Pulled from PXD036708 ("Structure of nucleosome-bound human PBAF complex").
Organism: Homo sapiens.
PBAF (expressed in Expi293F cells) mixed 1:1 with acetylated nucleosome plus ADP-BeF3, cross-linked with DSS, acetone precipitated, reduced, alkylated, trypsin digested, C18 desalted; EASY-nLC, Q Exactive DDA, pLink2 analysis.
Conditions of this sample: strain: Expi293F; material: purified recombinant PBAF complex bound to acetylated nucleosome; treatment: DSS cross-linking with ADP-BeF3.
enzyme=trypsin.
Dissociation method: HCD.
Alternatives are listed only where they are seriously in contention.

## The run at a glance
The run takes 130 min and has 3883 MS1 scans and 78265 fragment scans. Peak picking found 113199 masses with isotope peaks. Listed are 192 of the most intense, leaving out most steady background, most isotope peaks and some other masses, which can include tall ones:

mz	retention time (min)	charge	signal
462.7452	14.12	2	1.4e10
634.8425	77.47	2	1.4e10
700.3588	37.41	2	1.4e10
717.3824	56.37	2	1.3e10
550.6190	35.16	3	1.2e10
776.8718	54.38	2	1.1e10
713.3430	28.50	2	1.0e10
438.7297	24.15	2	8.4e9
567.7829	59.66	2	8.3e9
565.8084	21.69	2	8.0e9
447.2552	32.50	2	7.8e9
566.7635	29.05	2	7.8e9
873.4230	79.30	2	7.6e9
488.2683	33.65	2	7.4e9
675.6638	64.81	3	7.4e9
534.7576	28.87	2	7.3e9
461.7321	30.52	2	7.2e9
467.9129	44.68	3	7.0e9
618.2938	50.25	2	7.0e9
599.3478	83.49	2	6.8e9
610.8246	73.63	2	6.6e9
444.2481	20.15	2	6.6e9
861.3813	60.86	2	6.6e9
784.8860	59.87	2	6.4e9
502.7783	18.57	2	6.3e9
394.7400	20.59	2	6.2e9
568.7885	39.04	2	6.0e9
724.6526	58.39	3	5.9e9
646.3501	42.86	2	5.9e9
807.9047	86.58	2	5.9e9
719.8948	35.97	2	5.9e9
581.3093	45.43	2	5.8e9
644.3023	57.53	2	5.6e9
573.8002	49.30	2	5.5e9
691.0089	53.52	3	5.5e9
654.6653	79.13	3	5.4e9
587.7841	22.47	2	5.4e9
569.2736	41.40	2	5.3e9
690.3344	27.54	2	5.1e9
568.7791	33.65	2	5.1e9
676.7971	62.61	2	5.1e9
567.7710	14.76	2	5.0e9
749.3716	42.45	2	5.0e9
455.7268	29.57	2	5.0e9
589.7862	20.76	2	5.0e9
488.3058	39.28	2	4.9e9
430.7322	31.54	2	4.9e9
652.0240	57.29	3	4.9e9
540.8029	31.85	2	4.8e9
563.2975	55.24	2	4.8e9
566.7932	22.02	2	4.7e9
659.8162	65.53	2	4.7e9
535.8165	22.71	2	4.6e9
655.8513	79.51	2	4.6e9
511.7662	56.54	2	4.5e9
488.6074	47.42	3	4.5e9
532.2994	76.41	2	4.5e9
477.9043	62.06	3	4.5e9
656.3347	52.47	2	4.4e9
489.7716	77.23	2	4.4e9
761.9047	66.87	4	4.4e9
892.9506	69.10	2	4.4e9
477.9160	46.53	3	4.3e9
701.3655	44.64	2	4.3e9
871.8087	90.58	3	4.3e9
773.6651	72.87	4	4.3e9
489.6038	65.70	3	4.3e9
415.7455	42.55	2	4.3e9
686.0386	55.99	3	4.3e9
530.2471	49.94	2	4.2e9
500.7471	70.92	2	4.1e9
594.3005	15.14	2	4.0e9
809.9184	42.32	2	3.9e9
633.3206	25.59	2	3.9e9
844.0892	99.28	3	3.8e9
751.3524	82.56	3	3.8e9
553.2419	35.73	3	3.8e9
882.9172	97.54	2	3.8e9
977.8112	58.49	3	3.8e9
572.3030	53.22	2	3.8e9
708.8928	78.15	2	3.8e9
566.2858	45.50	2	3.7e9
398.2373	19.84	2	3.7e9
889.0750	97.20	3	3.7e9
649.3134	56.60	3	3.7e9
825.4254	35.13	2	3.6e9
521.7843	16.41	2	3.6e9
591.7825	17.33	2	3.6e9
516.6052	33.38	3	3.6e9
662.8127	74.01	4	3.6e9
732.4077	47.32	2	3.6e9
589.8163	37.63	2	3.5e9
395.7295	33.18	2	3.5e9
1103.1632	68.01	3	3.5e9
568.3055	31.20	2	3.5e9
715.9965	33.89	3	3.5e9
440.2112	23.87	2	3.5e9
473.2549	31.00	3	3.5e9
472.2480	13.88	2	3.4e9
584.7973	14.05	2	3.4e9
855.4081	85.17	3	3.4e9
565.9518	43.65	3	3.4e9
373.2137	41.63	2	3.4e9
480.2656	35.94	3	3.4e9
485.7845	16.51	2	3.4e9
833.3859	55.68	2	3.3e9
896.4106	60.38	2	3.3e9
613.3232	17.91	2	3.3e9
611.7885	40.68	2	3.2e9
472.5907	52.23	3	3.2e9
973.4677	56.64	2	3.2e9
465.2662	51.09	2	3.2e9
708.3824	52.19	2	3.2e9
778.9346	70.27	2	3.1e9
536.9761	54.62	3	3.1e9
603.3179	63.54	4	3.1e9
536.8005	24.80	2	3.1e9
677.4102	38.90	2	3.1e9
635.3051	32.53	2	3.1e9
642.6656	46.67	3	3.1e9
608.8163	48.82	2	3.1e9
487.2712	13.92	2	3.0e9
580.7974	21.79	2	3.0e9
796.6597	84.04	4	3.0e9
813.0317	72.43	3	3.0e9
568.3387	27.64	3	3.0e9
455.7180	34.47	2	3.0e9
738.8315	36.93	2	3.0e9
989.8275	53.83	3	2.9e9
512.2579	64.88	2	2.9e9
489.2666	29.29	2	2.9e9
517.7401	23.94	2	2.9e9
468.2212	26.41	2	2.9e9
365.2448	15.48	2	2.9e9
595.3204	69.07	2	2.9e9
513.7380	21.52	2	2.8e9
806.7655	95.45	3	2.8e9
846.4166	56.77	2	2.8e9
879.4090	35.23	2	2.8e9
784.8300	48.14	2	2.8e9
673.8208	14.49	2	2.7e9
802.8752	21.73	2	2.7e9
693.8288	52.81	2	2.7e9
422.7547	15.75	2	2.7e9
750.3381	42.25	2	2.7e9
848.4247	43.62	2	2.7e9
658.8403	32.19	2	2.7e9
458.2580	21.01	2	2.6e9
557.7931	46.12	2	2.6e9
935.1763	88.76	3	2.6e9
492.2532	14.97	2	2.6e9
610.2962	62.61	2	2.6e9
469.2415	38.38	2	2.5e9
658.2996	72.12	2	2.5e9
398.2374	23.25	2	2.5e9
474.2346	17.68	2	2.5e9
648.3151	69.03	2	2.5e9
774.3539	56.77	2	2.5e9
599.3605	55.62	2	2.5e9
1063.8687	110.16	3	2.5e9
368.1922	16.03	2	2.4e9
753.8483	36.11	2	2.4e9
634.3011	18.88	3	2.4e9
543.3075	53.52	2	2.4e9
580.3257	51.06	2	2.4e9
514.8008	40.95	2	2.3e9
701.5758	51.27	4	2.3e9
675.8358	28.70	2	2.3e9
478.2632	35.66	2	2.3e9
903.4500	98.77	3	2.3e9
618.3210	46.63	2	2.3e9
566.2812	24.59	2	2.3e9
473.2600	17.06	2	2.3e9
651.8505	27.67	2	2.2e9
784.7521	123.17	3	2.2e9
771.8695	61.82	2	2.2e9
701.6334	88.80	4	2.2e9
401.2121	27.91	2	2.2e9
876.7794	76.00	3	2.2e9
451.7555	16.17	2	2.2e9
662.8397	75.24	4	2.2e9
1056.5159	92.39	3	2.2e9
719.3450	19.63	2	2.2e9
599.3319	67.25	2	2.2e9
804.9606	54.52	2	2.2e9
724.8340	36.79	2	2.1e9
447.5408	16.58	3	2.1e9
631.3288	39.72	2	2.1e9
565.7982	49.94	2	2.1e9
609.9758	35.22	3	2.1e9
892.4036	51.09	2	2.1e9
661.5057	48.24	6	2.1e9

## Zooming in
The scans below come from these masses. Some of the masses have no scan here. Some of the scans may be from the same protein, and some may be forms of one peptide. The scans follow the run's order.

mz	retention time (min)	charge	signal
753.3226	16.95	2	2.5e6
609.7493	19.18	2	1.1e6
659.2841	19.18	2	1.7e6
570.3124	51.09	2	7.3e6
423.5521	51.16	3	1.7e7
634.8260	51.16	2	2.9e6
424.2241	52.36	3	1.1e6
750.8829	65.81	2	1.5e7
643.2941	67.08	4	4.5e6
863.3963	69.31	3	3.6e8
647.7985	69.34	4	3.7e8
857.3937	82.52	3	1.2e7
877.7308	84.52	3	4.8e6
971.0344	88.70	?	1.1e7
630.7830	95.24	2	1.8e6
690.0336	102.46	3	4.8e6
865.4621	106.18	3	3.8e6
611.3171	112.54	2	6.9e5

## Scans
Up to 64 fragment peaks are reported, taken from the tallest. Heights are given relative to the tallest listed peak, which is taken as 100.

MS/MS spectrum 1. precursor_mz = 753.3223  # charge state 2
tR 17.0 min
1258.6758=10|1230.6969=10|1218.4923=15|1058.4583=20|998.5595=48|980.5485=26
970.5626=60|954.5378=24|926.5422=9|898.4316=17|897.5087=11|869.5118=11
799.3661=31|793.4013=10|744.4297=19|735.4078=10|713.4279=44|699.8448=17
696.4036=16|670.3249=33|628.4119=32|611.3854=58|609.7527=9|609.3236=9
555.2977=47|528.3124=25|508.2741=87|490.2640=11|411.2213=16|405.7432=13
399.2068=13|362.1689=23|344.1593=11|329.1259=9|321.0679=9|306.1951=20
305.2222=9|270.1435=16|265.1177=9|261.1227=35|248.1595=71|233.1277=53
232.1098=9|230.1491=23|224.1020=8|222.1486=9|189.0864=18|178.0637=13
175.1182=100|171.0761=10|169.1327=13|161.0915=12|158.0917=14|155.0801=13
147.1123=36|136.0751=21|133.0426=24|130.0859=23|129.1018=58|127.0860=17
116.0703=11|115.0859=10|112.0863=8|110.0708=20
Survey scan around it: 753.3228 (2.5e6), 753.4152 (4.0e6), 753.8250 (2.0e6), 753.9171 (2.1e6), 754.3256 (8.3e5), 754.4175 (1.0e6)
Top candidate: TSVC(+57.02)C(+57.02)VEDGVSHR, very strong
What each peak is:
110.0708	imm. H
112.0863	imm. R-NH3
133.0426	imm. C(cam)
158.0917	y1-NH3+
161.0915	a2+
171.0761	b2-H2O+
175.1182	y1+
189.0864	b2+
270.1435	b3-H2O+
399.2068	y3+
555.2977	y5+
609.7527	y10++
670.3249	y6+
799.3661	y7+
898.4316	y8+
1058.4583	y9+
1218.4923	y10+

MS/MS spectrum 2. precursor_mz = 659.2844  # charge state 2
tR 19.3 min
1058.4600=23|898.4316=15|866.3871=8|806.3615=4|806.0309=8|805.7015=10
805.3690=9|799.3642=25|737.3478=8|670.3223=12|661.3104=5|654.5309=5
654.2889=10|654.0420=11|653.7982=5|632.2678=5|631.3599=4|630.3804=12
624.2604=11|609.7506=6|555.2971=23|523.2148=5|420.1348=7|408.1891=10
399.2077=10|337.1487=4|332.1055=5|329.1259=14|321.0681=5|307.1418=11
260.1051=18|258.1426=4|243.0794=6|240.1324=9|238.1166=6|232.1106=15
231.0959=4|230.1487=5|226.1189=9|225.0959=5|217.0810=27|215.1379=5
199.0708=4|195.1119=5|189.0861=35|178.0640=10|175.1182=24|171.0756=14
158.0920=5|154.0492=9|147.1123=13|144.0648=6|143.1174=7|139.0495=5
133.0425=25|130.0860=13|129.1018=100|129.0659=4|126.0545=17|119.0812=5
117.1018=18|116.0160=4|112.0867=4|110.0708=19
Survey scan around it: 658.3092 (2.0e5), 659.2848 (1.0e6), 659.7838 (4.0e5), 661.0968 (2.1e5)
Against scan 1, the neutral mass is about 188.08 Da lighter. Shared peaks include scan 1's y1+, y3+, y5+, y6+, y7+, y8+, y9+ and y10++.
Top candidate: VC(+57.02)C(+57.02)VEDGVSHR, very strong
What each peak is:
110.0708	imm. H
112.0867	imm. R-NH3
133.0425	imm. C(cam)
158.0920	y1-NH3+
175.1182	y1+
232.1106	a2+
260.1051	b2+
399.2077	y3+
420.1348	b3+
555.2971	y5+
609.7506	y10++
670.3223	y6+
799.3642	y7+
898.4316	y8+
1058.4600	y9+

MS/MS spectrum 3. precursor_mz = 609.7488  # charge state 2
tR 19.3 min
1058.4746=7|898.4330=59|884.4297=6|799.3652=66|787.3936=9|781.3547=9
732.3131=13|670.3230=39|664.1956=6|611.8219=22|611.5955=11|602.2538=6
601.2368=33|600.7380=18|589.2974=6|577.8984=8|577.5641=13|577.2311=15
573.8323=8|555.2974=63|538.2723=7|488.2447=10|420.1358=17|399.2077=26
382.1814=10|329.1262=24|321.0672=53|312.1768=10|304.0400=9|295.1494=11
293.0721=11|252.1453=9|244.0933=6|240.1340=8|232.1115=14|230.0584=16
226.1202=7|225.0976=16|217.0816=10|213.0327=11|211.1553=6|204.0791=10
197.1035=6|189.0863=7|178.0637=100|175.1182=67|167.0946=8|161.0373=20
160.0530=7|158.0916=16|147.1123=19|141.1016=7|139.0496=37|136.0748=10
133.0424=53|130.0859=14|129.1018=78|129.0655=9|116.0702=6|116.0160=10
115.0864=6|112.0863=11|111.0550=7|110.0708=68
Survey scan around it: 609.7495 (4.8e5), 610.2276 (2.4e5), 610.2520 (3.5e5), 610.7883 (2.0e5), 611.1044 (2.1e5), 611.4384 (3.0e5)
Compared with scan 2, this peptide measures about 99.07 Da lighter. The two peak together, so the shorter may have broken off the longer in the ion source. The peaks in common include that scan's y1+, y3+, y5+, y6+, y7+ and y8+. Shifted by that mass: that scan's b3+ to 321.0672 (b2+ here).
Top candidate: C(+57.02)C(+57.02)VEDGVSHR, very strong
What each peak is:
110.0708	imm. H
112.0863	imm. R-NH3
133.0424	a1+
158.0916	y1-NH3+
175.1182	y1+
197.1035	int. SH-CO
225.0976	int. SH
293.0721	a2+
295.1494	y2-NH3+
312.1768	y2+
321.0672	b2+
382.1814	y3-NH3+
399.2077	y3+
420.1358	b3+
538.2723	y5-NH3+
555.2974	y5+
601.2368	precursor-NH3++
670.3230	y6+
781.3547	y7-H2O+
799.3652	y7+
898.4330	y8+

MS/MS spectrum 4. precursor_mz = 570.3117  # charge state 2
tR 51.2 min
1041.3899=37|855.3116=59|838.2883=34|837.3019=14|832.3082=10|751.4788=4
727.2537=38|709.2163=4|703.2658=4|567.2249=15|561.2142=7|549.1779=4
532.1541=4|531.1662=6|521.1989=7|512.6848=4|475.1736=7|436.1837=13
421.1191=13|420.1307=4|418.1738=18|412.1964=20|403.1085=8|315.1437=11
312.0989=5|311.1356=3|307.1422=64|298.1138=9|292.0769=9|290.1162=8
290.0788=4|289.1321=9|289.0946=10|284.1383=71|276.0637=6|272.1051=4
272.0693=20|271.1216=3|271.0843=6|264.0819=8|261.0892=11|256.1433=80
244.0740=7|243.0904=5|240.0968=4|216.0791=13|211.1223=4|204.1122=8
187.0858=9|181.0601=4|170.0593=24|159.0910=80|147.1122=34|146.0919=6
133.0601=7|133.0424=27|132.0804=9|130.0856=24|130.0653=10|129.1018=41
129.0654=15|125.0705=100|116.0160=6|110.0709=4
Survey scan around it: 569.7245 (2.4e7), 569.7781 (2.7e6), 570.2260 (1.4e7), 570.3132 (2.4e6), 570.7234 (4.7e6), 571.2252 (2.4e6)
Top candidate: none found

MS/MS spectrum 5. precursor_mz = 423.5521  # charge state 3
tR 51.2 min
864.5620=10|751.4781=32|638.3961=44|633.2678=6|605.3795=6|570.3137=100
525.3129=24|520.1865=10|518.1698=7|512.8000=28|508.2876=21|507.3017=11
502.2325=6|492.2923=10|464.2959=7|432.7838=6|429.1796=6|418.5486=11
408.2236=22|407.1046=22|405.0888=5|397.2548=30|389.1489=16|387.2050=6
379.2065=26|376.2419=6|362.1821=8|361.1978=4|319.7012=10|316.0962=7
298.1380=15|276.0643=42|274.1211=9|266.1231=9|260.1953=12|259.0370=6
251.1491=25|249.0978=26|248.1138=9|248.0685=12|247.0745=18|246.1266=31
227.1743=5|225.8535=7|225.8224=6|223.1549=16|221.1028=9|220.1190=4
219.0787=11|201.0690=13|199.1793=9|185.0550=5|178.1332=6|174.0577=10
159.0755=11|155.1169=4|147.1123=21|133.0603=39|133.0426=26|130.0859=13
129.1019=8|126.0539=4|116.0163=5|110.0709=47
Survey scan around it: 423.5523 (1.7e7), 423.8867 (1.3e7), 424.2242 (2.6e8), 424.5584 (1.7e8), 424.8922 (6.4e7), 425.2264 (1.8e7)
Top candidate: M(+15.99)D(-18.01)C(+57.02)LLLQHLK, strong
What each peak is:
110.0709	imm. H
129.1019	y1-H2O+
130.0859	y1-NH3+
133.0426	imm. C(cam)
147.1123	y1+
260.1953	y2+
319.7012	y5++
376.2419	y6++
379.2065	int. LQH
387.2050	int. C(+57.02)LL
397.2548	y3+
405.0888	b3+
432.7838	y7++
492.2923	int. LLQH
507.3017	y4-H2O+
508.2876	y4-NH3+
512.8000	y8++
518.1698	b4+
525.3129	y4+
638.3961	y5+
751.4781	y6+
864.5620	y7+

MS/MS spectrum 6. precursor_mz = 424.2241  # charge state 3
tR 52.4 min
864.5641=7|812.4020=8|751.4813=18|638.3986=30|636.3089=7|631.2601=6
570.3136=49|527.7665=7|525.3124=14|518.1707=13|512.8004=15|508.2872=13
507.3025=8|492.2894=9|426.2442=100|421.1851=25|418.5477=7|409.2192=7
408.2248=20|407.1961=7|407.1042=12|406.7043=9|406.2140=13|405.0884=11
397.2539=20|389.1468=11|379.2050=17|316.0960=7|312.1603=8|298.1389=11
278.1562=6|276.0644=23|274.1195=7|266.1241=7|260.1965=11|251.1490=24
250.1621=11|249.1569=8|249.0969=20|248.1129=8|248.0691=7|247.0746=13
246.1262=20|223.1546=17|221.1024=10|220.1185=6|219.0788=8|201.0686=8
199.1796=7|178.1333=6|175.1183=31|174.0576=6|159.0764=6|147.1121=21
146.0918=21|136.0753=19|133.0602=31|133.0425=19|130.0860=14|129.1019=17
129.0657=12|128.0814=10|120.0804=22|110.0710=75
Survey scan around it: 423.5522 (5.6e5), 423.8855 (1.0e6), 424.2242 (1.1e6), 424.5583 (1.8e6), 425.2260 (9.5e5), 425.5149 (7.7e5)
Against scan 5, this peptide measures about 2.02 Da heavier. Recurring here: scan 5's y1+, y2+, y3+, y4+, y5+, y6+, y7+ and y8++. Moved by the same mass: scan 5's b3+ to 407.1042.
Top candidate: MDC(+57.02)LLLQHLK, very strong
What each peak is:
110.0710	imm. H
129.1019	y1-H2O+
130.0860	y1-NH3+
133.0425	imm. C(cam)
147.1121	y1+
219.0788	a2+
247.0746	b2+
260.1965	y2+
379.2050	int. LQH
389.1468	int. DC(+57.02)L
397.2539	y3+
407.1042	b3+
418.5477	precursor-NH3+++
492.2894	int. LLQH
507.3025	y4-H2O+
508.2872	y4-NH3+
512.8004	y8++
525.3124	y4+
570.3136	y9++
638.3986	y5+
751.4813	y6+
864.5641	y7+

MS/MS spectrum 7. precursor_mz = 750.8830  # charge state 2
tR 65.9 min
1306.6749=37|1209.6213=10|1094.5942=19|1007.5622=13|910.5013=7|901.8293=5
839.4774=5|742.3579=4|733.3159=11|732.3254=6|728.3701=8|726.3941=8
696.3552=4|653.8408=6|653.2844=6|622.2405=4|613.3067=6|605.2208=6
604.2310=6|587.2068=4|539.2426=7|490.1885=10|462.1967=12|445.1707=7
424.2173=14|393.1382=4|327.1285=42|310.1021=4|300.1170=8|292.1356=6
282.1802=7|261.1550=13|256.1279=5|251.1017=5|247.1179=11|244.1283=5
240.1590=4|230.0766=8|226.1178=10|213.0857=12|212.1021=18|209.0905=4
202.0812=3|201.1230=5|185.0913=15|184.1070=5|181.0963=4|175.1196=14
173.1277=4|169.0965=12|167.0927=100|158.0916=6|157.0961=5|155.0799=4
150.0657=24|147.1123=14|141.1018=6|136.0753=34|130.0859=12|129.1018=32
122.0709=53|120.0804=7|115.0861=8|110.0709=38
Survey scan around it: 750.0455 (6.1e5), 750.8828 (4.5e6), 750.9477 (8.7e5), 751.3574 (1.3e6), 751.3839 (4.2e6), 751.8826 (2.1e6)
Top candidate: (+57.02)-HPDSPALLYQFR, moderate; alternatively H(+57.02)PDSPALLYQFR, very weak
These differ only in where the modification sits.
What each peak is for the first candidate:
110.0709	imm. H
120.0804	imm. F
136.0753	imm. Y
141.1018	int. PA-CO
157.0961	int. SP-CO
158.0916	y1-NH3+
167.0927	a1+
169.0965	int. PA
175.1196	y1+
185.0913	int. SP
213.0857	int. PD
256.1279	int. SPA
282.1802	int. PAL
292.1356	b2+
300.1170	int. PDS
613.3067	y4+
653.8408	y11++
726.3941	y5+
839.4774	y6+
1007.5622	y8+
1094.5942	y9+
1209.6213	y10+
1306.6749	y11+

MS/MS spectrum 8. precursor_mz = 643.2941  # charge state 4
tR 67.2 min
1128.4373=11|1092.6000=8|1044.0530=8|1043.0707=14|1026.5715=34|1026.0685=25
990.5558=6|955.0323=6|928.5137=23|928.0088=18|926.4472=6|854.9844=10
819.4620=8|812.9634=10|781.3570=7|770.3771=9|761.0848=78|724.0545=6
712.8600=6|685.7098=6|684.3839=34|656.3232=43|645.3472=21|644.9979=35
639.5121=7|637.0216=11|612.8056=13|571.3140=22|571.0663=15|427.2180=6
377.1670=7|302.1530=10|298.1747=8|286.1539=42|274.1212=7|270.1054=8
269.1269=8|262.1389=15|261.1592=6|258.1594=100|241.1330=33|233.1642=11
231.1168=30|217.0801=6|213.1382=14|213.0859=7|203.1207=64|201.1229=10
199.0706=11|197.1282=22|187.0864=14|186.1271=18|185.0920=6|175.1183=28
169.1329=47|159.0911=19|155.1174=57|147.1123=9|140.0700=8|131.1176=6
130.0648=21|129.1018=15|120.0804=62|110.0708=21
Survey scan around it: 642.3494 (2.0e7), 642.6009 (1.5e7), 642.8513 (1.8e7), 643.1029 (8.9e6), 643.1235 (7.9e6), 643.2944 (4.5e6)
Top candidate: ETFC(+57.02)HLDQDISGLQD(-18.01)HEFQIR, very weak; alternatively ETFC(+57.02)HLDQDISGLQDHE(-18.01)FQIR, very weak
These differ only in where the modification sits.
What each peak is for the first candidate:
110.0708	imm. H
120.0804	imm. F
175.1183	y1+
213.0859	b2-H2O+
612.8056	y10++
656.3232	y11++
712.8600	y12++
770.3771	y13++
926.4472	y7+
1128.4373	b9-H2O+

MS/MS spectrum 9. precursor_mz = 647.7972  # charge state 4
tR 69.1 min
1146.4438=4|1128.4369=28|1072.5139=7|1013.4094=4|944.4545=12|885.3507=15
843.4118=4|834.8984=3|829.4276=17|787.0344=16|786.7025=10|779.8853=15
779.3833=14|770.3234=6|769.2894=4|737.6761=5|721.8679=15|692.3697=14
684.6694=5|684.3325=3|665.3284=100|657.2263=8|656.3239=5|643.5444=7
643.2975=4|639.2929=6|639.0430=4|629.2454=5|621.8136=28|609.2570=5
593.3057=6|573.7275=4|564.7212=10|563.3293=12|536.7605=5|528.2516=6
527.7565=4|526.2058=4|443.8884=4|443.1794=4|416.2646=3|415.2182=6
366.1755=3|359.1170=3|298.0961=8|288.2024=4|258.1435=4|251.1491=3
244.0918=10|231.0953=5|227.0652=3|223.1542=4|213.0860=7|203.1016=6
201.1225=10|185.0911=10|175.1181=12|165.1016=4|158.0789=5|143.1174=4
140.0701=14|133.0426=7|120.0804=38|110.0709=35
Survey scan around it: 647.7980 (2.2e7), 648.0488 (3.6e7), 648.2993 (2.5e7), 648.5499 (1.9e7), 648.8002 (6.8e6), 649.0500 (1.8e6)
Top candidate: ETFC(+57.02)HLDQDISGLQDHEFQIR, very strong
What each peak is:
110.0709	imm. H
120.0804	imm. F
133.0426	imm. C(cam)
175.1181	y1+
201.1225	int. IS
203.1016	a2+
213.0860	b2-H2O+
223.1542	int. HL-CO
231.0953	b2+
244.0918	int. DQ
251.1491	int. HL
258.1435	int. ISG
288.2024	y2+
298.0961	int. C(+57.02)H
359.1170	int. DQD
366.1755	int. HLD
415.2182	y6++
416.2646	y3+
443.1794	b7-H2O++
443.8884	y11+++
526.2058	int. C(+57.02)HLD
527.7565	y8-H2O++
528.2516	y8-NH3++
536.7605	y8++
563.3293	y4+
564.7212	b9-H2O++
573.7275	b9++
593.3057	y9++
621.8136	y10++
643.2975	precursor-H2O++++
643.5444	precursor-NH3++++
656.3239	y11-H2O++
665.3284	y11++
684.3325	y17+++
684.6694	y17+++ 13C
692.3697	y5+
721.8679	y12++
737.6761	y18+++
770.3234	b6-H2O+
779.3833	y13++
779.8853	y13++ 13C
786.7025	y19+++
787.0344	y19+++ 13C
829.4276	y6+
834.8984	y14-NH3++
843.4118	y14++
885.3507	b7-H2O+
944.4545	y7+
1013.4094	b8-H2O+
1072.5139	y8+
1128.4369	b9-H2O+
1146.4438	b9+

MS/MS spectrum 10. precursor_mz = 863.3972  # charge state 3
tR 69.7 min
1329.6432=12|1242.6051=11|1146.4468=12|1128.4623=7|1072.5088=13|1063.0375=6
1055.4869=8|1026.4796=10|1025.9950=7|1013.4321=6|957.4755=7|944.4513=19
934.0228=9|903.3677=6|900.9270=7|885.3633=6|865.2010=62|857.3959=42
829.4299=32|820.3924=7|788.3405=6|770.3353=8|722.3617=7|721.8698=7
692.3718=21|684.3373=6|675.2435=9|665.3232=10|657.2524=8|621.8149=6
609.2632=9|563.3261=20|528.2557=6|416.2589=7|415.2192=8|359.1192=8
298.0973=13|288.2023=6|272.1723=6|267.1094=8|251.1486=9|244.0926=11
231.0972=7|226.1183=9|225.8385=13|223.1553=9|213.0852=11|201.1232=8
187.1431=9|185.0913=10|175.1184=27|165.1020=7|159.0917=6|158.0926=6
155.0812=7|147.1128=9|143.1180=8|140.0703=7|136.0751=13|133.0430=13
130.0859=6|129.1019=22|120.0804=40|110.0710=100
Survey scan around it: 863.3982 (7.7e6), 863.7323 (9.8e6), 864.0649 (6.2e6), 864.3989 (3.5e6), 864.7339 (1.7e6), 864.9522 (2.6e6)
Same neutral mass as scan 9, at another charge. The peaks in common include scan 9's y5+, y6+, y6++, y7+, y8+, y10++, y11++ and y12++.
Top candidate: ETFC(+57.02)HLDQDISGLQDHEFQIR, very strong
What each peak is:
110.0710	imm. H
120.0804	imm. F
133.0430	imm. C(cam)
158.0926	y1-NH3+
175.1184	y1+
201.1232	int. IS
213.0852	b2-H2O+
223.1553	int. HL-CO
231.0972	b2+
244.0926	int. DQ
251.1486	int. HL
267.1094	int. HE
288.2023	y2+
298.0973	int. C(+57.02)H
359.1192	int. DQD
415.2192	y6++
416.2589	y3+
528.2557	y8-NH3++
563.3261	y4+
621.8149	y10++
657.2524	b5-H2O+
665.3232	y11++
675.2435	b5+
692.3718	y5+
721.8698	y12++
770.3353	b6-H2O+
788.3405	b6+
829.4299	y6+
857.3959	precursor-H2O+++
885.3633	b7-H2O+
900.9270	y15++
903.3677	b7+
944.4513	y7+
957.4755	y16++
1013.4321	b17++
1025.9950	y17++
1055.4869	y8-NH3+
1072.5088	y8+
1146.4468	b9+
1242.6051	y10+
1329.6432	y11+

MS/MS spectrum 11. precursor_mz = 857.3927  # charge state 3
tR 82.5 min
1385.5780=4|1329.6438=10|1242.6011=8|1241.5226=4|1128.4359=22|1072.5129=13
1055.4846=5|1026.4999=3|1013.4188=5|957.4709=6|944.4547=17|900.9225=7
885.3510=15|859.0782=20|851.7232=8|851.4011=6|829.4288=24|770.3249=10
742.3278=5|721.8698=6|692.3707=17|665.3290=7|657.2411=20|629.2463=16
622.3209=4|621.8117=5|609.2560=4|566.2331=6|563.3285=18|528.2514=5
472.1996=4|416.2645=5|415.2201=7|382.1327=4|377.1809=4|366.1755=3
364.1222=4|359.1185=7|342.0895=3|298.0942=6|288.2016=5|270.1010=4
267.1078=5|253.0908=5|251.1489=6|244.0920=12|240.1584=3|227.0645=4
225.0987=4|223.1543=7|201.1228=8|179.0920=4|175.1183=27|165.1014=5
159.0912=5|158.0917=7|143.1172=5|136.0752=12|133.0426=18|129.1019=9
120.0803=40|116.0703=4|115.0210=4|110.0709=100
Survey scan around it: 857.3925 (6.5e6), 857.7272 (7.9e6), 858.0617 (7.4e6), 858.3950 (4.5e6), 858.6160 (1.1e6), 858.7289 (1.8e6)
Relative to scan 9, the neutral mass is about 18.00 Da lighter. The peaks in common include that scan's y5+, y6+, y6++, y7+, y8+, y10++, y11++ and y12++. Shifted by that mass: that scan's b9+ to 1128.4359.
Top candidate: (-18.01)-ETFC(+57.02)HLDQDISGLQDHEFQIR, moderate
What each peak is:
110.0709	imm. H
120.0803	imm. F
133.0426	imm. C(cam)
158.0917	y1-NH3+
175.1183	y1+
201.1228	int. IS
223.1543	int. HL-CO
225.0987	int. DH-CO
244.0920	int. DQ
251.1489	int. HL
253.0908	int. DH
267.1078	int. HE
270.1010	int. C(+57.02)H-CO
288.2016	y2+
298.0942	int. C(+57.02)H
359.1185	int. DQD
364.1222	int. DHE-H2O
366.1755	int. HLD
382.1327	int. DHE
415.2201	y6++
416.2645	y3+
472.1996	int. LDQD
528.2514	y8-NH3++
563.3285	y4+
621.8117	y10++
629.2463	a5+
657.2411	b5+
665.3290	y11++
692.3707	y5+
721.8698	y12++
742.3278	a6+
770.3249	b6+
829.4288	y6+
851.7232	precursor-NH3+++
885.3510	b7+
900.9225	y15++
944.4547	y7+
957.4709	y16++
1013.4188	b8+
1055.4846	y8-NH3+
1072.5129	y8+
1128.4359	b9+
1241.5226	b10+
1329.6438	y11+
1385.5780	b12+

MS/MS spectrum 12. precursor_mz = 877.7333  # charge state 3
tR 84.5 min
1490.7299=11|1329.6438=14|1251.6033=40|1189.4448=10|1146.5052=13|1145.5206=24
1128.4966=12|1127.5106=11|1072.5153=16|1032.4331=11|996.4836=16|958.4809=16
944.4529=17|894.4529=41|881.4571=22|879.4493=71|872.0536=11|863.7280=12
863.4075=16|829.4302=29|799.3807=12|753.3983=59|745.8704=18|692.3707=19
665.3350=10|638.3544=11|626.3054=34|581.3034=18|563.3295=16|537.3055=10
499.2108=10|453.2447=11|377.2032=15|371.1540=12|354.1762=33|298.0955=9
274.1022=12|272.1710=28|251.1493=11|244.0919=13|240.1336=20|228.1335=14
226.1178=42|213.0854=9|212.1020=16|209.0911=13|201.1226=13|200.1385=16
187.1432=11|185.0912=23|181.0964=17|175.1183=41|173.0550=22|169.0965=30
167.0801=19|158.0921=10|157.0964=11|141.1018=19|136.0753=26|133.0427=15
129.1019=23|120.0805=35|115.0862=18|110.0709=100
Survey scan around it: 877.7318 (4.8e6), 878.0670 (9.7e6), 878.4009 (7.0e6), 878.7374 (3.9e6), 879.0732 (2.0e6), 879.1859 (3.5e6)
Relative to scan 10, the neutral mass is about 43.01 Da heavier. Recurring here: that scan's y1+, y4+, y5+, y6+, y7+, y8+, y11+ and y11++. Moved by the same mass: scan 10's b2+ to 274.1022, b9+ to 1189.4448.
Top candidate: (+43.01)-ETFC(+57.02)HLDQDISGLQDHEFQIR, moderate
What each peak is:
110.0709	imm. H
120.0805	imm. F
133.0427	imm. C(cam)
158.0921	y1-NH3+
173.0550	b1+
175.1183	y1+
274.1022	b2+
563.3295	y4+
665.3350	y11++
692.3707	y5+
829.4302	y6+
872.0536	precursor-NH3+++
944.4529	y7+
1072.5153	y8+
1189.4448	b9+
1329.6438	y11+

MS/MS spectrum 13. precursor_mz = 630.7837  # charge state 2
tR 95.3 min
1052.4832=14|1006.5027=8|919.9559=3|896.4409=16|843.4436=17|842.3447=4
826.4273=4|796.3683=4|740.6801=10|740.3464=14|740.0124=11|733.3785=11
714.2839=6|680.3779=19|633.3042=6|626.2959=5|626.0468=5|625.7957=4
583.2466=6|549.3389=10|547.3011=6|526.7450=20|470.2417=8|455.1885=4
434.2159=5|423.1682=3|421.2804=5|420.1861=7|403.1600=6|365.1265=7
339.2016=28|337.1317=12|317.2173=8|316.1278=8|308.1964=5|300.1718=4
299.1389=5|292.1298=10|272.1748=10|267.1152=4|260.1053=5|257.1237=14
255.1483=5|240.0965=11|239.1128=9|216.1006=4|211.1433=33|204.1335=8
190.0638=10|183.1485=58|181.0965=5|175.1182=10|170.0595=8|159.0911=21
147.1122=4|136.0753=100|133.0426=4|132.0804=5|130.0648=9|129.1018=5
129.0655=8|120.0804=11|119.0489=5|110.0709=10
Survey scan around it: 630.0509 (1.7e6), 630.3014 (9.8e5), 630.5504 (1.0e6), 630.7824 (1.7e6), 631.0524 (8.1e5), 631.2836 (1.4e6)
Top candidate: (+57.02)-C(+57.02)FYWLMQR, moderate
What each peak is:
120.0804	imm. F
133.0426	imm. C(cam)
136.0753	imm. Y
159.0911	imm. W
175.1182	y1+
190.0638	a1+
337.1317	a2+
365.1265	b2+
434.2159	y3+
547.3011	y4+
733.3785	y5+
896.4409	y6+

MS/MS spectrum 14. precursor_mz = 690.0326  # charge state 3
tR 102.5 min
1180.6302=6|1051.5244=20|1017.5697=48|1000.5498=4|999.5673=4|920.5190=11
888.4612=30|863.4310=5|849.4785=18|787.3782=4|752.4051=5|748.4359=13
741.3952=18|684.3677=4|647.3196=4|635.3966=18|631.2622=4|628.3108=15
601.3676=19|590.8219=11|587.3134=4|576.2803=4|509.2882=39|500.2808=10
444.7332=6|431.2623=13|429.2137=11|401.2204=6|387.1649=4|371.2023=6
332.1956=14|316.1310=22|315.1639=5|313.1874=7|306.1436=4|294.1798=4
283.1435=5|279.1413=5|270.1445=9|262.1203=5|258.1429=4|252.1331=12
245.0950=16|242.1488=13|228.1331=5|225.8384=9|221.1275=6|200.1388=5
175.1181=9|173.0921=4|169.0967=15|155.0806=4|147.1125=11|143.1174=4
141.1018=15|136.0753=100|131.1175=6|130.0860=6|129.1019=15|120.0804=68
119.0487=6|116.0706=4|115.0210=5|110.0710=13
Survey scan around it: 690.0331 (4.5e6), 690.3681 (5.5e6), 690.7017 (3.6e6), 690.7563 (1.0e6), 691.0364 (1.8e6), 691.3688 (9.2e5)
Top candidate: LQAPM(+15.99)ALFYPATFGIVGQK, very strong
What each peak is:
120.0804	imm. F
129.1019	y1-H2O+
130.0860	y1-NH3+
136.0753	imm. Y
141.1018	int. AP-CO
147.1125	y1+
155.0806	int. AT-H2O
169.0967	int. AP
173.0921	int. AT
242.1488	b2+
245.0950	int. PM(+15.99)
252.1331	int. PAT-H2O
258.1429	y2-NH3+
270.1445	int. PAT
306.1436	int. TFG
313.1874	b3+
315.1639	y3-NH3+
316.1310	int. APM(+15.99)
332.1956	y3+
429.2137	int. PM(+15.99)AL
431.2623	y4+
500.2808	y10-H2O++
509.2882	y10++
576.2803	int. PM(+15.99)ALF
587.3134	int. PATFGI
590.8219	y11++
601.3676	y6+
628.3108	b6+
684.3677	precursor-NH3+++
741.3952	b7+
748.4359	y7+
849.4785	y8+
888.4612	b8+
920.5190	y9+
999.5673	y10-H2O+
1000.5498	y10-NH3+
1017.5697	y10+
1051.5244	b9+
1180.6302	y11+

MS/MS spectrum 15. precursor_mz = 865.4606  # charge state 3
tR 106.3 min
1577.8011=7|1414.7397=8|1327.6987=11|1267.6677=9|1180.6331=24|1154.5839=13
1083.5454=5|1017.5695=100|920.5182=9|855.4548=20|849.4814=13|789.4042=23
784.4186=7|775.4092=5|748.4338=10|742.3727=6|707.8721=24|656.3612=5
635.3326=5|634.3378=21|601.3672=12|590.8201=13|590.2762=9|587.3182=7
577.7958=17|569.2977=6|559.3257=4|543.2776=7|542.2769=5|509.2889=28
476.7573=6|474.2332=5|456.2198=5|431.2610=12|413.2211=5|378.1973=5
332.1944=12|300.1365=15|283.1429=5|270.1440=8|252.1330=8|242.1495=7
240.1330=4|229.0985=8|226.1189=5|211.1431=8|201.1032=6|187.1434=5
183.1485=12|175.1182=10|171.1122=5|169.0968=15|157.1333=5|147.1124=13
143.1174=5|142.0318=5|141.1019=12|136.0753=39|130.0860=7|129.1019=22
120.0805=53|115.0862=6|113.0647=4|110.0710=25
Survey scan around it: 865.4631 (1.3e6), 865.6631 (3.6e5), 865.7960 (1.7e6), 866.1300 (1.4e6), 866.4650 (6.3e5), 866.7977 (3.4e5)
Relative to scan 14, this peptide measures about 526.28 Da heavier. Recurring here: scan 14's y6+, y7+, y8+, y9+, y10+, y10++, y11+ and y11++. Moved by the same mass: scan 14's b6+ to 1154.5839 (b11+ here), b7+ to 1267.6677 (b12+ here), b8+ to 1414.7397 (b13+ here), b9+ to 1577.8011 (b14+ here).
Top candidate: LGDEKLQAPMALFYPATFGIVGQK, very strong
What each peak is:
120.0805	imm. F
129.1019	y1-H2O+
130.0860	y1-NH3+
136.0753	imm. Y
141.1019	int. AP-CO
143.1174	a2+
147.1124	y1+
169.0968	int. AP
171.1122	b2+
201.1032	int. PM-CO
229.0985	int. PM
242.1495	int. LQ
252.1330	int. PAT-H2O
270.1440	int. PAT
300.1365	int. APM
332.1944	y3+
413.2211	int. PMAL
431.2610	y4+
474.2332	int. PATFG
476.7573	b9++
509.2889	y10++
542.2769	b10++
543.2776	b5+
577.7958	b11++
587.3182	int. PATFGI
590.8201	y11++
601.3672	y6+
634.3378	b12++
656.3612	b6+
707.8721	b13++
748.4338	y7+
784.4186	b7+
789.4042	b14++
849.4814	y8+
855.4548	b8+
920.5182	y9+
1017.5695	y10+
1083.5454	b10+
1154.5839	b11+
1180.6331	y11+
1267.6677	b12+
1327.6987	y12+
1414.7397	b13+
1577.8011	b14+

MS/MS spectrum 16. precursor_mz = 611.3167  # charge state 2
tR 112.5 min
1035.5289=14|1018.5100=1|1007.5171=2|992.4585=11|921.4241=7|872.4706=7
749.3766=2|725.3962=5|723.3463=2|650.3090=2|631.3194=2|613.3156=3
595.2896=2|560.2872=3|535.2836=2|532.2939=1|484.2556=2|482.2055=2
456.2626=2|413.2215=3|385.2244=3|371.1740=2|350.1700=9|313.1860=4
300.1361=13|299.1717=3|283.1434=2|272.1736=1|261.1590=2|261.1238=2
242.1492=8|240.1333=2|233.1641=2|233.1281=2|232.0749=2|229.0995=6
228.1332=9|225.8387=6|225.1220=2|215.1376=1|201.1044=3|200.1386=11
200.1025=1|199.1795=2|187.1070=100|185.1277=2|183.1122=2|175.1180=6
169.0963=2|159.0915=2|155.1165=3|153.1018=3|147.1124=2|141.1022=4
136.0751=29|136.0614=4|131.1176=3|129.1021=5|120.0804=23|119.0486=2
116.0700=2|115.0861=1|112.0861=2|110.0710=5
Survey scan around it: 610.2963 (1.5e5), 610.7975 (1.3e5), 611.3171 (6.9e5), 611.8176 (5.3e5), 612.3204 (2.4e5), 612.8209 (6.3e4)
Top candidate: LQAPMALFYPA, very strong
What each peak is:
120.0804	imm. F
136.0751	imm. Y
169.0963	y2-H2O+
185.1277	int. AL
187.1070	y2+
200.1025	int. QA
201.1044	int. PM-CO
225.1220	b2-NH3+
229.0995	int. PM
233.1281	int. YP-CO
233.1641	int. LF-CO
242.1492	b2+
261.1238	int. YP
261.1590	int. LF
300.1361	int. APM
313.1860	b3+
350.1700	y3+
371.1740	int. APMA
413.2215	int. PMAL
560.2872	int. PMALF
595.2896	b6-NH3+
723.3463	int. PMALFY
725.3962	b7+
872.4706	b8+
1018.5100	b9-NH3+
1035.5289	b9+

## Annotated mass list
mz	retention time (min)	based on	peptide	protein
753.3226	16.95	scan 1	TSVC(+57.02)C(+57.02)VEDGVSHR	ACTR8
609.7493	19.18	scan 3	C(+57.02)C(+57.02)VEDGVSHR	ACTR8
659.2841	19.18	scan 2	VC(+57.02)C(+57.02)VEDGVSHR	ACTR8
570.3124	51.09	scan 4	not assigned	-
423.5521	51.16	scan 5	M(+15.99)D(-18.01)C(+57.02)LLLQHLK	ACTR8
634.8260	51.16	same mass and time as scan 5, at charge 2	M(+15.99)D(-18.01)C(+57.02)LLLQHLK	ACTR8
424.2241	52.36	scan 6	MDC(+57.02)LLLQHLK	ACTR8
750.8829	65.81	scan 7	(+57.02)-HPDSPALLYQFR (site uncertain)	ACTR8
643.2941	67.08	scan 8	ETFC(+57.02)HLDQDISGLQD(-18.01)HEFQIR (only a guess)	ACTR8, if the peptide is right
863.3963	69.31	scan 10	ETFC(+57.02)HLDQDISGLQDHEFQIR	ACTR8
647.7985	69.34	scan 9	ETFC(+57.02)HLDQDISGLQDHEFQIR	ACTR8
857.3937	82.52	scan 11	(-18.01)-ETFC(+57.02)HLDQDISGLQDHEFQIR (uncertain)	ACTR8, if the peptide is right
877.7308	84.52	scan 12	(+43.01)-ETFC(+57.02)HLDQDISGLQDHEFQIR (uncertain)	ACTR8, if the peptide is right
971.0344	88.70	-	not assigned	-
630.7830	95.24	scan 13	(+57.02)-C(+57.02)FYWLMQR (uncertain)	ACTR8, if the peptide is right
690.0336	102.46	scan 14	LQAPM(+15.99)ALFYPATFGIVGQK	ACTR8
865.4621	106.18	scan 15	LGDEKLQAPMALFYPATFGIVGQK	ACTR8
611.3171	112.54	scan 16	LQAPMALFYPA	ACTR8

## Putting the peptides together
- Scans 1, 2, 3, 5, 6, 7, 9, 10, 14, 15 and 16: 9 peptides of Actin-related protein 8 (ACTR8, Q9H981). These scans cover residues 289-301 and 338-404 of its 624 residues. Scans 8, 11, 12 and 13 may belong here too.